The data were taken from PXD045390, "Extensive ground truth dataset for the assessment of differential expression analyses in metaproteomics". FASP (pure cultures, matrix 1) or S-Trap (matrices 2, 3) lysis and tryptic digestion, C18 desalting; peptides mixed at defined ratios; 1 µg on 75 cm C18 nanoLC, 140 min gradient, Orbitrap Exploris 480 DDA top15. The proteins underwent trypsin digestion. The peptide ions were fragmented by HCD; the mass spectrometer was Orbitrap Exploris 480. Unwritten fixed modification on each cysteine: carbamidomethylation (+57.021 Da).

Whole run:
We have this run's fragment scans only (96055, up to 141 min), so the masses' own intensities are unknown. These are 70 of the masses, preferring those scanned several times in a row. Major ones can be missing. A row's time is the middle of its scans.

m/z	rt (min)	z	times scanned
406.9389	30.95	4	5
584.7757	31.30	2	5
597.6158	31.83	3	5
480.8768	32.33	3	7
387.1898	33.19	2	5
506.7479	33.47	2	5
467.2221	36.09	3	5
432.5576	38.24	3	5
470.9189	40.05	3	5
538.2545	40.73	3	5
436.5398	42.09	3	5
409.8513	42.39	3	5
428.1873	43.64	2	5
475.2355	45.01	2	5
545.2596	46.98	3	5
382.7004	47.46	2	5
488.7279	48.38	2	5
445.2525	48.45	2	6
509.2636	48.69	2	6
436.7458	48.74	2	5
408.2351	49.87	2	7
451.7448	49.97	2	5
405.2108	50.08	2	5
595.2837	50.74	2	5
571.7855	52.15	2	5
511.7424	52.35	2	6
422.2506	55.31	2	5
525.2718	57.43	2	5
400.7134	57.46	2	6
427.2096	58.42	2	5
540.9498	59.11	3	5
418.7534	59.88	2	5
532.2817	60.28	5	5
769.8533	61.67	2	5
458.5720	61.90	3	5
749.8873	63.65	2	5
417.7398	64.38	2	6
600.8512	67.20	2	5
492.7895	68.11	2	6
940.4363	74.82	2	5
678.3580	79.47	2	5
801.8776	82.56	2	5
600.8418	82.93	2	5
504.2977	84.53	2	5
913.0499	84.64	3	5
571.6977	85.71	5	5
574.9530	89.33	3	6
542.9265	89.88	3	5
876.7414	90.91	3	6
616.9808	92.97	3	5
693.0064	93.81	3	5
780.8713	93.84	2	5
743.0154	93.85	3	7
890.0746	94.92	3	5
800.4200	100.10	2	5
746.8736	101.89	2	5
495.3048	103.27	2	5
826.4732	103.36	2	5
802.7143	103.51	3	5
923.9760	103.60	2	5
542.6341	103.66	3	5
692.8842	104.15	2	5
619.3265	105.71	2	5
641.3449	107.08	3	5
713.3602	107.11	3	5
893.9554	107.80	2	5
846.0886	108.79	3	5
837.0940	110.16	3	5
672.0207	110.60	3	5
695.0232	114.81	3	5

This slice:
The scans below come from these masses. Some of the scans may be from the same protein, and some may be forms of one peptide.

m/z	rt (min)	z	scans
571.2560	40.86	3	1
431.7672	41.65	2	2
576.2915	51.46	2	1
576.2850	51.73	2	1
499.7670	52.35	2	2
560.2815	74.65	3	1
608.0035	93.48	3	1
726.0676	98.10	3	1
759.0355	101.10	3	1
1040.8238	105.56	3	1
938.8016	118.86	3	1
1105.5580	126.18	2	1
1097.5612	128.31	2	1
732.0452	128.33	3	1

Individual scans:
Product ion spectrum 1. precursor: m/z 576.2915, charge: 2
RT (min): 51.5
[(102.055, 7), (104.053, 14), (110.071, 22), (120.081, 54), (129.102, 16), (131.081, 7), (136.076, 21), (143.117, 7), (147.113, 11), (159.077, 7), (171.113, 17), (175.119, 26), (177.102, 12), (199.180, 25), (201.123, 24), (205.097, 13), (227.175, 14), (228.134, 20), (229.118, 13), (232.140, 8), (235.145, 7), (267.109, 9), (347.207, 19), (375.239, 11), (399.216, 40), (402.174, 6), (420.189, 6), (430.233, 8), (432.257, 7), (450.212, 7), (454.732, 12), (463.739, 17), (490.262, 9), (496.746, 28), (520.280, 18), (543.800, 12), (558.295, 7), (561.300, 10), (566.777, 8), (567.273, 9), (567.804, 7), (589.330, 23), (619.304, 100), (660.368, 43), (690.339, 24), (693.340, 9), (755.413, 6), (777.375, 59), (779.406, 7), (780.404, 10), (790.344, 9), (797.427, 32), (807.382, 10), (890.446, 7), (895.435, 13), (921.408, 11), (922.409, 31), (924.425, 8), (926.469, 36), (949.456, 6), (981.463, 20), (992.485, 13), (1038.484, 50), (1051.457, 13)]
Peak annotations: 147.113 = y1 +K, 619.304 = y7, 690.339 = y8 +A, 777.375 = y9 +S, 981.463 = y11 +GF, 1038.484 = y12 +G, 171.113 = b2 +IG, 228.134 = b3 +G, 129.102 = y1-H2O, 143.117 = a2, 120.081 = immonium F
Candidate: IGGFSAPGGSSSK (firm)
Looks chimeric with: LLEHAVDTVR, 2+, precursor 576.82. Ions: 175.119 = y1, 227.175 = b2, 490.262 = y4, 589.330 = y5, 660.368 = y6, 797.427 = y7, 926.469 = y8

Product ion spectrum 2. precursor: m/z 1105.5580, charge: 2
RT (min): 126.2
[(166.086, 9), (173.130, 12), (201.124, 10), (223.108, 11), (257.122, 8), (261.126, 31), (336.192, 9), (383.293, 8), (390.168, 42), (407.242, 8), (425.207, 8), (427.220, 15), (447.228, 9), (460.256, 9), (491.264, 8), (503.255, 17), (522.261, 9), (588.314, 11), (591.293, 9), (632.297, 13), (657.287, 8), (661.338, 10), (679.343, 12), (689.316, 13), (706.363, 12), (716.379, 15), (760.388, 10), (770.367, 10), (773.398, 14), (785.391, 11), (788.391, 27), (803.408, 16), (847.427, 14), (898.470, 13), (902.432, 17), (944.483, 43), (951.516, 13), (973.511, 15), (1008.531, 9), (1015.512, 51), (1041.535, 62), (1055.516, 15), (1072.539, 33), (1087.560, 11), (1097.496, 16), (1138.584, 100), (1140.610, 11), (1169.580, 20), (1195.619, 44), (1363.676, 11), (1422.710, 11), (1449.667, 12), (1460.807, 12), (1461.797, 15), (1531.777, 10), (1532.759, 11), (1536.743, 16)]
Peak annotations: 166.086 = y1 +F, 223.108 = y2 +G, 336.192 = y3 +L, 679.343 = y6 +QQS, 847.427 = y8 +PA, 944.483 = y9 +P, 1041.535 = y10 +P, 1138.584 = y11 +P, 1195.619 = y12 +G, 1422.710 = y14 +NL, 261.126 = b2 +M[+15.9949]L, 390.168 = b3 +E, 503.255 = b4 +L, 632.297 = b5 +E, 689.316 = b6 +G, 788.391 = b7 +V, 902.432 = b8 +N, 1015.512 = b9 +L, 1072.539 = b10 +G, 1169.580 = b11 +P, 1363.676 = b13 +PP, 1531.777 = b15 +PA, 661.338 = y6-H2O, 770.367 = b7-H2O, 951.516 = b9-CH4SO, 1008.531 = b10-CH4SO, 1055.516 = b10-NH3, 760.388 = a7, 173.130 = int(SL-CO), 201.124 = int(SL), 460.256 = int(PPPPA), 491.264 = int(PPPAQ), 588.314 = int(PPPPAQ)
Candidate: M[+15.9949]LELEGVNLGPPPPAQQSLGF (firm)

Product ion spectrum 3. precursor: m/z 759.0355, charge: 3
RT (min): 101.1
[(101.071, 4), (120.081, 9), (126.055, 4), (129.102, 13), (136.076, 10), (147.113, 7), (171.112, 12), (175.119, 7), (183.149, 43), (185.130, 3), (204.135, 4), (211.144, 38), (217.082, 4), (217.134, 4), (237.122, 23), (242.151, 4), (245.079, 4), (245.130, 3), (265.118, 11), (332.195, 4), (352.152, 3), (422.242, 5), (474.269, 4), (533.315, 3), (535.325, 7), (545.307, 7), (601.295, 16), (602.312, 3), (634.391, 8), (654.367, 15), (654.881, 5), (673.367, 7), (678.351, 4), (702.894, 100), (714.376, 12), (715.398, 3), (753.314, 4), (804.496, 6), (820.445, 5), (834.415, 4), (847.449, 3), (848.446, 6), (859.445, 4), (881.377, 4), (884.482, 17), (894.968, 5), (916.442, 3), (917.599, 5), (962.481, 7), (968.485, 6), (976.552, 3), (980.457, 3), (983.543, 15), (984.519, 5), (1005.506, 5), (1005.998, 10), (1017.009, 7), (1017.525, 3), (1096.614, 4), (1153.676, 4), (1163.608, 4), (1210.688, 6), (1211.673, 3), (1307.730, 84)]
Peak annotations: 175.119 = y1 +R, 474.269 = y4 +LAD, 545.307 = y5 +A, 673.367 = y6 +Q, 962.481 = y17 2+, 1005.998 = y18 2+ +S, 265.118 = b2 +TY, 352.152 = b3 +S, 237.122 = a2, 101.071 = immonium Q, 120.081 = immonium F, 136.076 = immonium Y
Candidate: TYSPSAVDKN[+0.9840]LDYFQALADR (fair)

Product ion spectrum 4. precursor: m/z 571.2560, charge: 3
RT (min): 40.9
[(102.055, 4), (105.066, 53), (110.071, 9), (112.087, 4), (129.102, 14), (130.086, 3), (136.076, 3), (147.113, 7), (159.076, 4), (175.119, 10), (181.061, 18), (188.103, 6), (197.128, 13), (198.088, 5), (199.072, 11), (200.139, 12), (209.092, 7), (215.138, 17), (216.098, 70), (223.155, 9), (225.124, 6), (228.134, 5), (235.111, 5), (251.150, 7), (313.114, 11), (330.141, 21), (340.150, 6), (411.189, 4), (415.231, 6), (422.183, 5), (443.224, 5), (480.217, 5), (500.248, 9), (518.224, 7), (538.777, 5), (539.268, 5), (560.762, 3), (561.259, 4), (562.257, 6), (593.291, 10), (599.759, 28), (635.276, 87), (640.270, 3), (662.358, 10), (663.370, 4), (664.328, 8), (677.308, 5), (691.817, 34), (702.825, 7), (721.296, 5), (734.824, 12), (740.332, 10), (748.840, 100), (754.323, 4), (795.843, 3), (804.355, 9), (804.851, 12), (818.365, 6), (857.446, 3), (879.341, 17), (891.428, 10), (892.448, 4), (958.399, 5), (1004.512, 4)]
Peak annotations: 175.119 = y1 +R, 422.183 = y3 +SC, 879.341 = y7, 518.224 = y8 2+ +R, 599.759 = y9 2+ +Y, 635.276 = y10 2+ +A, 691.817 = y11 2+ +I, 748.840 = y12 2+ +N, 216.098 = b2 +SQ, 330.141 = b3 +N, 443.224 = b4 +I, 740.332 = y12-NH3 2+, 804.355 = y13-NH3 2+, 198.088 = b2-H2O, 199.072 = b2-NH3, 313.114 = b3-NH3, 188.103 = a2, 415.231 = a4, 200.139 = int(NI-CO), 228.134 = int(NI), 102.055 = immonium E, 112.087 = immonium R-NH3, 136.076 = immonium Y, 804.851 = y13-NH3 2+ 13C
Candidate: SQNIAYRPACESCR (good)
Looks chimeric with: HINDPYVQR, 2+, precursor 571.29. Ions: 251.150 = b2, 480.217 = b4, 662.358 = y5, 891.428 = y7, 1004.512 = y8

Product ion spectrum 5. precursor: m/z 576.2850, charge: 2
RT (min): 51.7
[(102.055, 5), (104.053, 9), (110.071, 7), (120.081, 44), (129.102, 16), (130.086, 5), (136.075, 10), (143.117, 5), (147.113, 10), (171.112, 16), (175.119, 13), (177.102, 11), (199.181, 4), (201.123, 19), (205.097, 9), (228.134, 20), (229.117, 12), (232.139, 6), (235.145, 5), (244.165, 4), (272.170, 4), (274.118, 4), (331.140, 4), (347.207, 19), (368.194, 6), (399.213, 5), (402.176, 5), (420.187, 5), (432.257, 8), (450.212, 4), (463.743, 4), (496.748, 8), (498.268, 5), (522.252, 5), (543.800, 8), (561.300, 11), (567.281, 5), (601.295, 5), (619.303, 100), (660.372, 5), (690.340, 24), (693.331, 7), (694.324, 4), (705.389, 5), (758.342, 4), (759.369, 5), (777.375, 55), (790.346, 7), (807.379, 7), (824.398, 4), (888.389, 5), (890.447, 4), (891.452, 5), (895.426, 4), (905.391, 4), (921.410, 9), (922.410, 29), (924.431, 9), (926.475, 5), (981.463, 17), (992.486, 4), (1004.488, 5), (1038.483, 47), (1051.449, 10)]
Same precursor as scan 1 and at about the same time. Shared peaks include scan 1's b2, b3, y1, y7, y8, y9, y11 and y12.
Peak annotations: 147.113 = y1 +K, 522.252 = y6, 619.303 = y7 +P, 690.340 = y8 +A, 777.375 = y9 +S, 981.463 = y11 +GF, 1038.483 = y12 +G, 171.112 = b2 +IG, 228.134 = b3 +G, 129.102 = y1-H2O, 130.086 = y1-NH3, 601.295 = y7-H2O, 759.369 = y9-H2O, 143.117 = a2, 567.281 = p-H2O 2+, 177.102 = int(GF-CO), 205.097 = int(GF), 120.081 = immonium F
Candidate: IGGFSAPGGSSSK (firm)

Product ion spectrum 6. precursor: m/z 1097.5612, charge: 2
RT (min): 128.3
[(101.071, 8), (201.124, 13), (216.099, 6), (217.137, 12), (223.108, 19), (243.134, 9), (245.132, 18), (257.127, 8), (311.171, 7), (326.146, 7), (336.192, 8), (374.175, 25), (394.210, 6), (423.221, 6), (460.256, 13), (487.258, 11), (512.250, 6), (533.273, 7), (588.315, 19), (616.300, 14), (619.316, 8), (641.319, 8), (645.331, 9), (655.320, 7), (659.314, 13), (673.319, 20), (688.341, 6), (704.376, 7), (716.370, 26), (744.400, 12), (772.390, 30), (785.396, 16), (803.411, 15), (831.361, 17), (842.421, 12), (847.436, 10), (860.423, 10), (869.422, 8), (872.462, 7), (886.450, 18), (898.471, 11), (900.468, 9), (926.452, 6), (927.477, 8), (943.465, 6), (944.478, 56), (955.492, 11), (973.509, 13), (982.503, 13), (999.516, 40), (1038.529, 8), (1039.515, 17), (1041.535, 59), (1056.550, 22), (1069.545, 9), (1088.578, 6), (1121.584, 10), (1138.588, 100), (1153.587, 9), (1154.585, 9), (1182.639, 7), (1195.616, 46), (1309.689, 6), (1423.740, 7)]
Compared with scan 2, the neutral mass is about 15.99 Da lighter. The peaks in common include that scan's y2, y3, y8, y9, y10, y11 and y12. Shifted by that mass: that scan's b2 to 245.132, b3 to 374.175, b4 to 487.258, b5 to 616.300, b6 to 673.319.
Peak annotations: 223.108 = y2 +GF, 336.192 = y3 +L, 423.221 = y4 +S, 847.436 = y8, 944.478 = y9 +P, 1041.535 = y10 +P, 1138.588 = y11 +P, 1195.616 = y12 +G, 245.132 = b2 +ML, 374.175 = b3 +E, 487.258 = b4 +L, 616.300 = b5 +E, 673.319 = b6 +G, 772.390 = b7 +V, 999.516 = b9 +NL, 1056.550 = b10 +G, 1153.587 = b11 +P, 533.273 = y5-H2O, 655.320 = b6-H2O, 982.503 = b9-NH3, 1038.529 = b10-H2O, 1039.515 = b10-NH3, 217.137 = a2, 645.331 = a6, 744.400 = a7, 201.124 = int(SL), 216.099 = int(QS), 243.134 = int(LE), 257.127 = int(QQ), 394.210 = int(PPAQ), 460.256 = int(PPPPA), 588.315 = int(PPPPAQ), 619.316 = int(PPPAQQ), 101.071 = immonium Q, 1154.585 = b11 13C
Candidate: MLELEGVNLGPPPPAQQSLGF (firm)

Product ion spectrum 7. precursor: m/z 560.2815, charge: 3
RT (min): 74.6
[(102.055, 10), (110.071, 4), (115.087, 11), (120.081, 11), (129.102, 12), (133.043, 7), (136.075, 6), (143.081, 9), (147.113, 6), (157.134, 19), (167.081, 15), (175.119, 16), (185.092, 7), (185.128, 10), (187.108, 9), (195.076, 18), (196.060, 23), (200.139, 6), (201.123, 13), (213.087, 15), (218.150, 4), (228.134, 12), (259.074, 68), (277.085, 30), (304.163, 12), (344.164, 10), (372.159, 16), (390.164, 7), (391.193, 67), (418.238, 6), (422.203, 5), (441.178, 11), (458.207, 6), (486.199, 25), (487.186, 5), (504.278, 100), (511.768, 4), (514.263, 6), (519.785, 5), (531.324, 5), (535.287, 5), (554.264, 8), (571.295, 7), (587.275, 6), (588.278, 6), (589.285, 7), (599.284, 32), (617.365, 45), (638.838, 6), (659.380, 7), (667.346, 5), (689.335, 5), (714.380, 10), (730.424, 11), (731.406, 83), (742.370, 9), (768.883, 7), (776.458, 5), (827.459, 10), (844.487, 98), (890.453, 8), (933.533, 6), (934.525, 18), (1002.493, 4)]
Peak annotations: 175.119 = y1 +R, 934.525 = y8, 638.838 = y11 2+ +NDI, 768.883 = y13 2+ +EM, 143.081 = b2 +AA, 115.087 = a2, 102.055 = immonium E, 120.081 = immonium F
Candidate: AAEMNDILTQGGFRR (good)
Looks chimeric with: EM[+15.9949]LNILSER, 2+, precursor 560.79. Ions: 277.085 = b2, 304.163 = y2, 391.193 = y3, 504.278 = y4, 617.365 = y5, 731.406 = y6, 844.487 = y7

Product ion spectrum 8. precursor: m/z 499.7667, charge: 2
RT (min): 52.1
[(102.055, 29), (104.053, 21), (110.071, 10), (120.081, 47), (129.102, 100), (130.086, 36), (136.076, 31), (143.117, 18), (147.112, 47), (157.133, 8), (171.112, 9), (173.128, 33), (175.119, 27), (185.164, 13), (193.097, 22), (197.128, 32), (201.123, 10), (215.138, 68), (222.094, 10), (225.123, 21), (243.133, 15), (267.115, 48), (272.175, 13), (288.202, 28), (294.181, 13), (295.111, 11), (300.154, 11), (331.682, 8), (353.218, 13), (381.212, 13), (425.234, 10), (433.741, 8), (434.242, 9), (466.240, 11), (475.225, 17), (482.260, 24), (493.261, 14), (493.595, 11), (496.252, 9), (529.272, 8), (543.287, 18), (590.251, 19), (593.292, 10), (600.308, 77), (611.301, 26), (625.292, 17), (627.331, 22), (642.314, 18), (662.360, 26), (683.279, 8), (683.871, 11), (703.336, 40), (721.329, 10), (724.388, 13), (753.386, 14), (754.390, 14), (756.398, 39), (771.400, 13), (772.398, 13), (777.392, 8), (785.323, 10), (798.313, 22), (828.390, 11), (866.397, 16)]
Peak annotations: 175.119 = y1 +R, 543.287 = y5, 600.308 = y6 +G, 756.398 = y8 +GV, 243.133 = b2 +EL, 300.154 = b3 +G, 225.123 = b2-H2O, 381.212 = b4-H2O, 102.055 = a1, 215.138 = a2
Candidate: ELGVGPEAAR (firm)
Looks chimeric with: ELDREKLETSFK, 3+, precursor 498.93. Ions: 147.112 = y1, 294.181 = y2, 482.260 = y4, 611.301 = y5, 724.388 = y6, 771.400 = b6

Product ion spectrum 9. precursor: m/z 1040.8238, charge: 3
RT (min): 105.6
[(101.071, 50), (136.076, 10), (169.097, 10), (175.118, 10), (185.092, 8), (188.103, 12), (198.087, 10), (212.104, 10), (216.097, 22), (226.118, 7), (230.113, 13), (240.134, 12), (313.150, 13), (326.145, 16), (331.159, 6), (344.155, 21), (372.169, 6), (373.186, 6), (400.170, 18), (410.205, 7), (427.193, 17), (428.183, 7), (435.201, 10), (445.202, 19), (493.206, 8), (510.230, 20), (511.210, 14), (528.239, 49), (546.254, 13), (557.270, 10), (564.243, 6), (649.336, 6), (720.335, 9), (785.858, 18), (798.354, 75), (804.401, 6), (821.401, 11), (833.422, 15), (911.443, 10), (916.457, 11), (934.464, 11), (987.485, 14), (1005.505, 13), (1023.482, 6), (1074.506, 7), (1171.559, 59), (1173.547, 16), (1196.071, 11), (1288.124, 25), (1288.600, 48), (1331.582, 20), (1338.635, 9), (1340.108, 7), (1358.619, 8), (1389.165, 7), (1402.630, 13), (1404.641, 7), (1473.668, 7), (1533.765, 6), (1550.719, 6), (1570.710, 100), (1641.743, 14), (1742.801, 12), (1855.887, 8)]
Peak annotations: 175.118 = y1 +R, 435.201 = y3 +ME, 564.243 = y4 +E, 798.354 = y6 +PH, 911.443 = y7 +L, 1074.506 = y8 +Y, 1171.559 = y9 +P, 1331.582 = y10 +C, 1402.630 = y11 +A, 1473.668 = y12 +A, 1570.710 = y13 +P, 785.858 = y13 2+, 1641.743 = y14 +A, 1742.801 = y15 +T, 1855.887 = y16 +L, 1196.071 = y20 2+, 1288.124 = y22 2+ +PS, 1338.635 = y23 2+ +T, 1389.165 = y24 2+ +T, 216.097 = b2 +NT, 344.155 = b3 +Q, 445.202 = b4 +T, 546.254 = b5 +T, 1550.719 = b14, 198.087 = b2-H2O, 326.145 = b3-H2O, 427.193 = b4-H2O, 428.183 = b4-NH3, 528.239 = b5-H2O, 188.103 = a2, 169.097 = int(AP), 185.092 = int(PS), 212.104 = int(TQ-H2O), 226.118 = int(PQ), 230.113 = int(TQ), 240.134 = int(APA), 313.150 = int(SPQ), 331.159 = int(TQT), 373.186 = int(PQF), 410.205 = int(PSPQ), 557.270 = int(PSPQF), 649.336 = int(PQFYL), 720.335 = int(PSPQFY), 101.071 = immonium Q, 136.076 = immonium Y
Candidate: NTQTTPSPQFYLTAPAACPYLPHEMER (firm)

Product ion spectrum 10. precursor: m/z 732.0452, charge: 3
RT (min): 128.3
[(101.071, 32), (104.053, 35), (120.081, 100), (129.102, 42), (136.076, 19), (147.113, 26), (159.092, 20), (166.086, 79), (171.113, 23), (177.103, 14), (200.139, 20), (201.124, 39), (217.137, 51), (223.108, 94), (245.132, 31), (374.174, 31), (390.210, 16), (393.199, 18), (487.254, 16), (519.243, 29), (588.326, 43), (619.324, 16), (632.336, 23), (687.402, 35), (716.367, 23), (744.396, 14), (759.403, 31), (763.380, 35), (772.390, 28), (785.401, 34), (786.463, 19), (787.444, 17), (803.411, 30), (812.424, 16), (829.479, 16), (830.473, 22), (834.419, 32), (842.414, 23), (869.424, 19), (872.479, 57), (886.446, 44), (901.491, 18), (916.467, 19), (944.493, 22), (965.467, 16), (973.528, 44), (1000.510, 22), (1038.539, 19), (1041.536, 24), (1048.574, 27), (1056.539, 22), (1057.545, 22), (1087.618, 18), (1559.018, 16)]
The same neutral mass as scan 6, in a different charge state and at about the same time. Recurring here: that scan's b2, b3, b4, b7, b10, y2 and y10.
Peak annotations: 166.086 = y1 +F, 223.108 = y2 +G, 1041.536 = y10, 245.132 = b2 +ML, 374.174 = b3 +E, 487.254 = b4 +L, 772.390 = b7 +EGV, 1056.539 = b10 +NLG, 217.137 = a2, 744.396 = a7, 619.324 = int(PPPAQQ), 101.071 = immonium Q, 104.053 = immonium M, 120.081 = immonium F, 1057.545 = b10 13C
Candidate: MLELEGVNLGPPPPAQQSLGF (firm)

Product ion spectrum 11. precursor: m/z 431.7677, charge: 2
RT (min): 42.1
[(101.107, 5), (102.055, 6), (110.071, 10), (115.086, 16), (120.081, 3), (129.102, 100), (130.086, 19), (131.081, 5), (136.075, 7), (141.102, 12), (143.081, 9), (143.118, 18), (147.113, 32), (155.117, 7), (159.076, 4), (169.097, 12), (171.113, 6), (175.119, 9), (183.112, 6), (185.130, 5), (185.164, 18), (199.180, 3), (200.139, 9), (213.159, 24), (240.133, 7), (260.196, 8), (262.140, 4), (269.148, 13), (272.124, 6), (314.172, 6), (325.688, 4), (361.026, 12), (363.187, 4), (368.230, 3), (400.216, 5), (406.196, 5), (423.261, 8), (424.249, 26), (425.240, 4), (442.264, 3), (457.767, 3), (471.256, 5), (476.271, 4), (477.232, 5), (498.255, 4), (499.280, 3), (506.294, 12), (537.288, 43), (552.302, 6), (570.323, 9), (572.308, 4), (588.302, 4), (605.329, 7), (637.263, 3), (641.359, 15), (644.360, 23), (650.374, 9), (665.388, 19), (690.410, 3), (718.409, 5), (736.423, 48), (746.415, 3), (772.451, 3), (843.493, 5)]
Peak annotations: 175.119 = y1 +R, 537.288 = y5, 269.148 = y5 2+, 650.374 = y6 +I, 325.688 = y6 2+, 213.159 = b2 +LV, 185.164 = a2, 110.071 = immonium H
Candidate: LVIPAHGR (speculative) / LVLPAHGR (speculative)
Mass alone cannot separate the I and L versions.
Looks chimeric with: AAVKAEAAPAAKPALTDK, 4+, precursor 431.50. Ions: 143.081 = b2, 147.113 = y1, 262.140 = y2, 363.187 = y3, 476.271 = y4, 570.323 = b6, 641.359 = b7, 644.360 = y6, 772.451 = y7, 843.493 = y8

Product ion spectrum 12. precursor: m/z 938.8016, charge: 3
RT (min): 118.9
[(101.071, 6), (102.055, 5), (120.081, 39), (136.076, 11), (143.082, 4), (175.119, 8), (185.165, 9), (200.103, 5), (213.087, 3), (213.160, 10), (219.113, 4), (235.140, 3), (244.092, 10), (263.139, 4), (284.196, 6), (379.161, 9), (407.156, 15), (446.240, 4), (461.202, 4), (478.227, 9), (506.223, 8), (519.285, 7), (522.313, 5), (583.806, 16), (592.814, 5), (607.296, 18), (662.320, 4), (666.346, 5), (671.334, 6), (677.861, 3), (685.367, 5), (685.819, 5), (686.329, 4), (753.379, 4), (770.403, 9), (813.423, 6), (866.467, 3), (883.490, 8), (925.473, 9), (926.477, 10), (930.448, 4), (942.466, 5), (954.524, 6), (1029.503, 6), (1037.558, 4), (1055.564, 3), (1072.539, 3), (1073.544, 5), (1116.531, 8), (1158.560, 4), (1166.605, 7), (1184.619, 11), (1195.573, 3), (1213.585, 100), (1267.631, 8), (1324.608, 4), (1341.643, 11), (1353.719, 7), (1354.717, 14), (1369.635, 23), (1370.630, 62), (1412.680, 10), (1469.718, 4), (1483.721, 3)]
Peak annotations: 175.119 = y1 +R, 685.367 = y5, 813.423 = y6 +Q, 942.466 = y7 +E, 1029.503 = y8 +S, 1116.531 = y9 +S, 1213.585 = y10 +P, 607.296 = y10 2+, 1341.643 = y11 +Q, 1412.680 = y12 +A, 1483.721 = y13 +A, 1072.539 = y19 2+, 213.160 = b2 +VL, 284.196 = b3 +A, 671.334 = b7, 770.403 = b8 +V, 883.490 = b9 +I, 954.524 = b10 +A, 1055.564 = b11 +T, 1184.619 = b12 +E, 1195.573 = y10-H2O, 1324.608 = y11-NH3, 662.320 = y11-H2O 2+, 753.379 = b8-NH3, 866.467 = b9-NH3, 1037.558 = b11-H2O, 1166.605 = b12-H2O, 185.165 = a2, 143.082 = int(AA), 200.103 = int(AQ), 219.113 = int(FA), 379.161 = int(QYS), 101.071 = immonium Q, 102.055 = immonium E, 120.081 = immonium F, 136.076 = immonium Y
Candidate: VLAANSDVIATEFAAQPSSEQYSLFR (firm)
Looks chimeric with: GDAYVPDLDTDYLFDR, 2+, precursor 937.93. Ions: 244.092 = b3, 407.156 = b4, 506.223 = b5, 1369.635 = y11

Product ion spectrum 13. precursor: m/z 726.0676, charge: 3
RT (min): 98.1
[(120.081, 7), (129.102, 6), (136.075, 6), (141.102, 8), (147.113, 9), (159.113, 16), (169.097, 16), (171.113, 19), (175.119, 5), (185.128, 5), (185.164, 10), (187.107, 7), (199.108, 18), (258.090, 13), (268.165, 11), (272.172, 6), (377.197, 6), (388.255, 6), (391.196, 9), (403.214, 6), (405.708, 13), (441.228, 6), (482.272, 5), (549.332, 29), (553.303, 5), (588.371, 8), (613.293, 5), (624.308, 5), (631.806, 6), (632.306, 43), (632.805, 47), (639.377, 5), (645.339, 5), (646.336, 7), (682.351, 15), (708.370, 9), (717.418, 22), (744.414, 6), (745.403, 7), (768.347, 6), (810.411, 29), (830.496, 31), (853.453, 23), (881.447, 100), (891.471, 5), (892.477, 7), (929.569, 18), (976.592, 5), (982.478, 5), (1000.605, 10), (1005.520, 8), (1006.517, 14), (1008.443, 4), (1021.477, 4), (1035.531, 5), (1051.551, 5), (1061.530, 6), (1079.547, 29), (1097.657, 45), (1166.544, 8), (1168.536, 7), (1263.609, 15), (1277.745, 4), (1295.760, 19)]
Peak annotations: 147.113 = y1 +K, 159.113 = y3 2+ +AV, 388.255 = y4 +A, 588.371 = y6 +TV, 717.418 = y7 +E, 830.496 = y8 +L, 929.569 = y9 +V, 1000.605 = y10 +A, 1097.657 = y11 +P, 549.332 = y11 2+, 1295.760 = y13 +PT, 482.272 = b4, 682.351 = b6 +AE, 377.197 = b7 2+ +A, 810.411 = b8 +G, 405.708 = b8 2+, 881.447 = b9 +A, 441.228 = b9 2+, 1079.547 = b11 +PT, 129.102 = y1-H2O, 1277.745 = y13-H2O, 639.377 = y13-H2O 2+, 175.119 = b3-H2O 2+, 1061.530 = b11-H2O, 853.453 = a9, 1051.551 = a11, 141.102 = int(AP-CO), 169.097 = int(AP), 171.113 = int(AV), 199.108 = int(PT), 268.165 = int(PAV)
Candidate: RLPDAEAGAPTPAVLETVAAVK (firm)
Looks chimeric with: SVPCNFVEIMPR, 2+, precursor 724.85. Ions: 187.107 = b2, 272.172 = y2, 403.214 = y3, 645.339 = y5, 891.471 = y7, 1005.520 = y8

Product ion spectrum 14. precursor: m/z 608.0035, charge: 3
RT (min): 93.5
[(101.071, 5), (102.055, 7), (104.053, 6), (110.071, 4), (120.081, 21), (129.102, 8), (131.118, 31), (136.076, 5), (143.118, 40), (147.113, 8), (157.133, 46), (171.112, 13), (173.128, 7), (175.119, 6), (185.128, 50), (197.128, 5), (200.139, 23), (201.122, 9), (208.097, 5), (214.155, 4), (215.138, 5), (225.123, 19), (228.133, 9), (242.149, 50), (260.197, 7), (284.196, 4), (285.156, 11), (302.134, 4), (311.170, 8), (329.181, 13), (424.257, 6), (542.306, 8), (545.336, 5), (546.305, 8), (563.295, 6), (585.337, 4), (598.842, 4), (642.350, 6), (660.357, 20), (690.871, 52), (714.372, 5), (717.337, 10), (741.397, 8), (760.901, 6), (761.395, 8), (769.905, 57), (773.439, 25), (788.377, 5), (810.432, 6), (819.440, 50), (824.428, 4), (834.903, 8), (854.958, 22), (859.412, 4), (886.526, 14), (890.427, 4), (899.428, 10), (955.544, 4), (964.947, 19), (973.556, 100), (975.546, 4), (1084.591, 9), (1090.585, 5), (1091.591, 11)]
Peak annotations: 175.119 = y1 +R, 585.337 = y5, 642.350 = y11 2+, 690.871 = y12 2+ +P, 741.397 = y13 2+ +T, 769.905 = y14 2+ +G, 819.440 = y15 2+ +V, 854.958 = y16 2+ +A, 185.128 = b2 +LA, 284.196 = b3 +V, 760.901 = y14-H2O 2+, 761.395 = y14-NH3 2+, 810.432 = y15-H2O 2+, 424.257 = b5-H2O, 157.133 = a2, 228.133 = int(AVG), 102.055 = immonium E
Candidate: LAVGTPGWALRDEIAPR (tentative) / LAVGTPGWALRDELAPR (tentative)
Mass alone cannot separate the I and L versions.
Looks chimeric with: LQSLIDDAVLK, 2+, precursor 607.85. Ions: 147.113 = y1, 242.149 = b2, 260.197 = y2, 329.181 = b3, 660.357 = y6, 773.439 = y7, 886.526 = y8, 973.556 = y9

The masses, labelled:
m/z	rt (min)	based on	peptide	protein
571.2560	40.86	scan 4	SQNIAYRPACESCR	bpt
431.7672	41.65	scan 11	LVIPAHGR (only a guess)	Cyclase (Q1M3B1), if the peptide is right
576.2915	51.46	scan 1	IGGFSAPGGSSSK	Methylated-DNA--protein-cysteine methyltransferase (Q1MML9)
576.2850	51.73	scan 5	IGGFSAPGGSSSK	Methylated-DNA--protein-cysteine methyltransferase (Q1MML9)
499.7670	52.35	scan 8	ELGVGPEAAR	Methylated-DNA--protein-cysteine methyltransferase (Q1MML9)
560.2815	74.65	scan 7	AAEMNDILTQGGFRR	bpt
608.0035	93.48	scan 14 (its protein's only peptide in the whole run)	LAVGTPGWALRDEIAPR (I or L uncertain)	Cysteine hydrolase (A0A4Q8XZG0) (rests on one peptide)
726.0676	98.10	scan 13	RLPDAEAGAPTPAVLETVAAVK	Methylated-DNA--protein-cysteine methyltransferase (Q1MML9)
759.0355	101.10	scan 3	TYSPSAVDKN[+0.9840]LDYFQALADR (uncertain)	Cyclase (Q1M3B1), if the peptide is right
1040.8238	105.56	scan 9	NTQTTPSPQFYLTAPAACPYLPHEMER	bpt
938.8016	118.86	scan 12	VLAANSDVIATEFAAQPSSEQYSLFR	bpt
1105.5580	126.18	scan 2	M[+15.9949]LELEGVNLGPPPPAQQSLGF	Methylated-DNA--protein-cysteine methyltransferase (Q1MML9)
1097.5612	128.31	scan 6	MLELEGVNLGPPPPAQQSLGF	Methylated-DNA--protein-cysteine methyltransferase (Q1MML9)
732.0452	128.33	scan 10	MLELEGVNLGPPPPAQQSLGF	Methylated-DNA--protein-cysteine methyltransferase (Q1MML9)

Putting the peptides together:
- Scans 1, 2, 5, 6, 8, 10 and 13: 4 peptides of Methylated-DNA--protein-cysteine methyltransferase (RL0293, Q1MML9, Rhizobium johnstonii). These scans cover residues 47-68, 116-125, 152-164 and 167-187 of its 187 residues.
- Scans 4, 7, 9 and 12: 4 peptides of Aspartate/glutamate leucyltransferase (bpt, Q1MIV1, Rhizobium johnstonii). These scans cover residues 2-28, 39-67 and 88-113 of its 258 residues.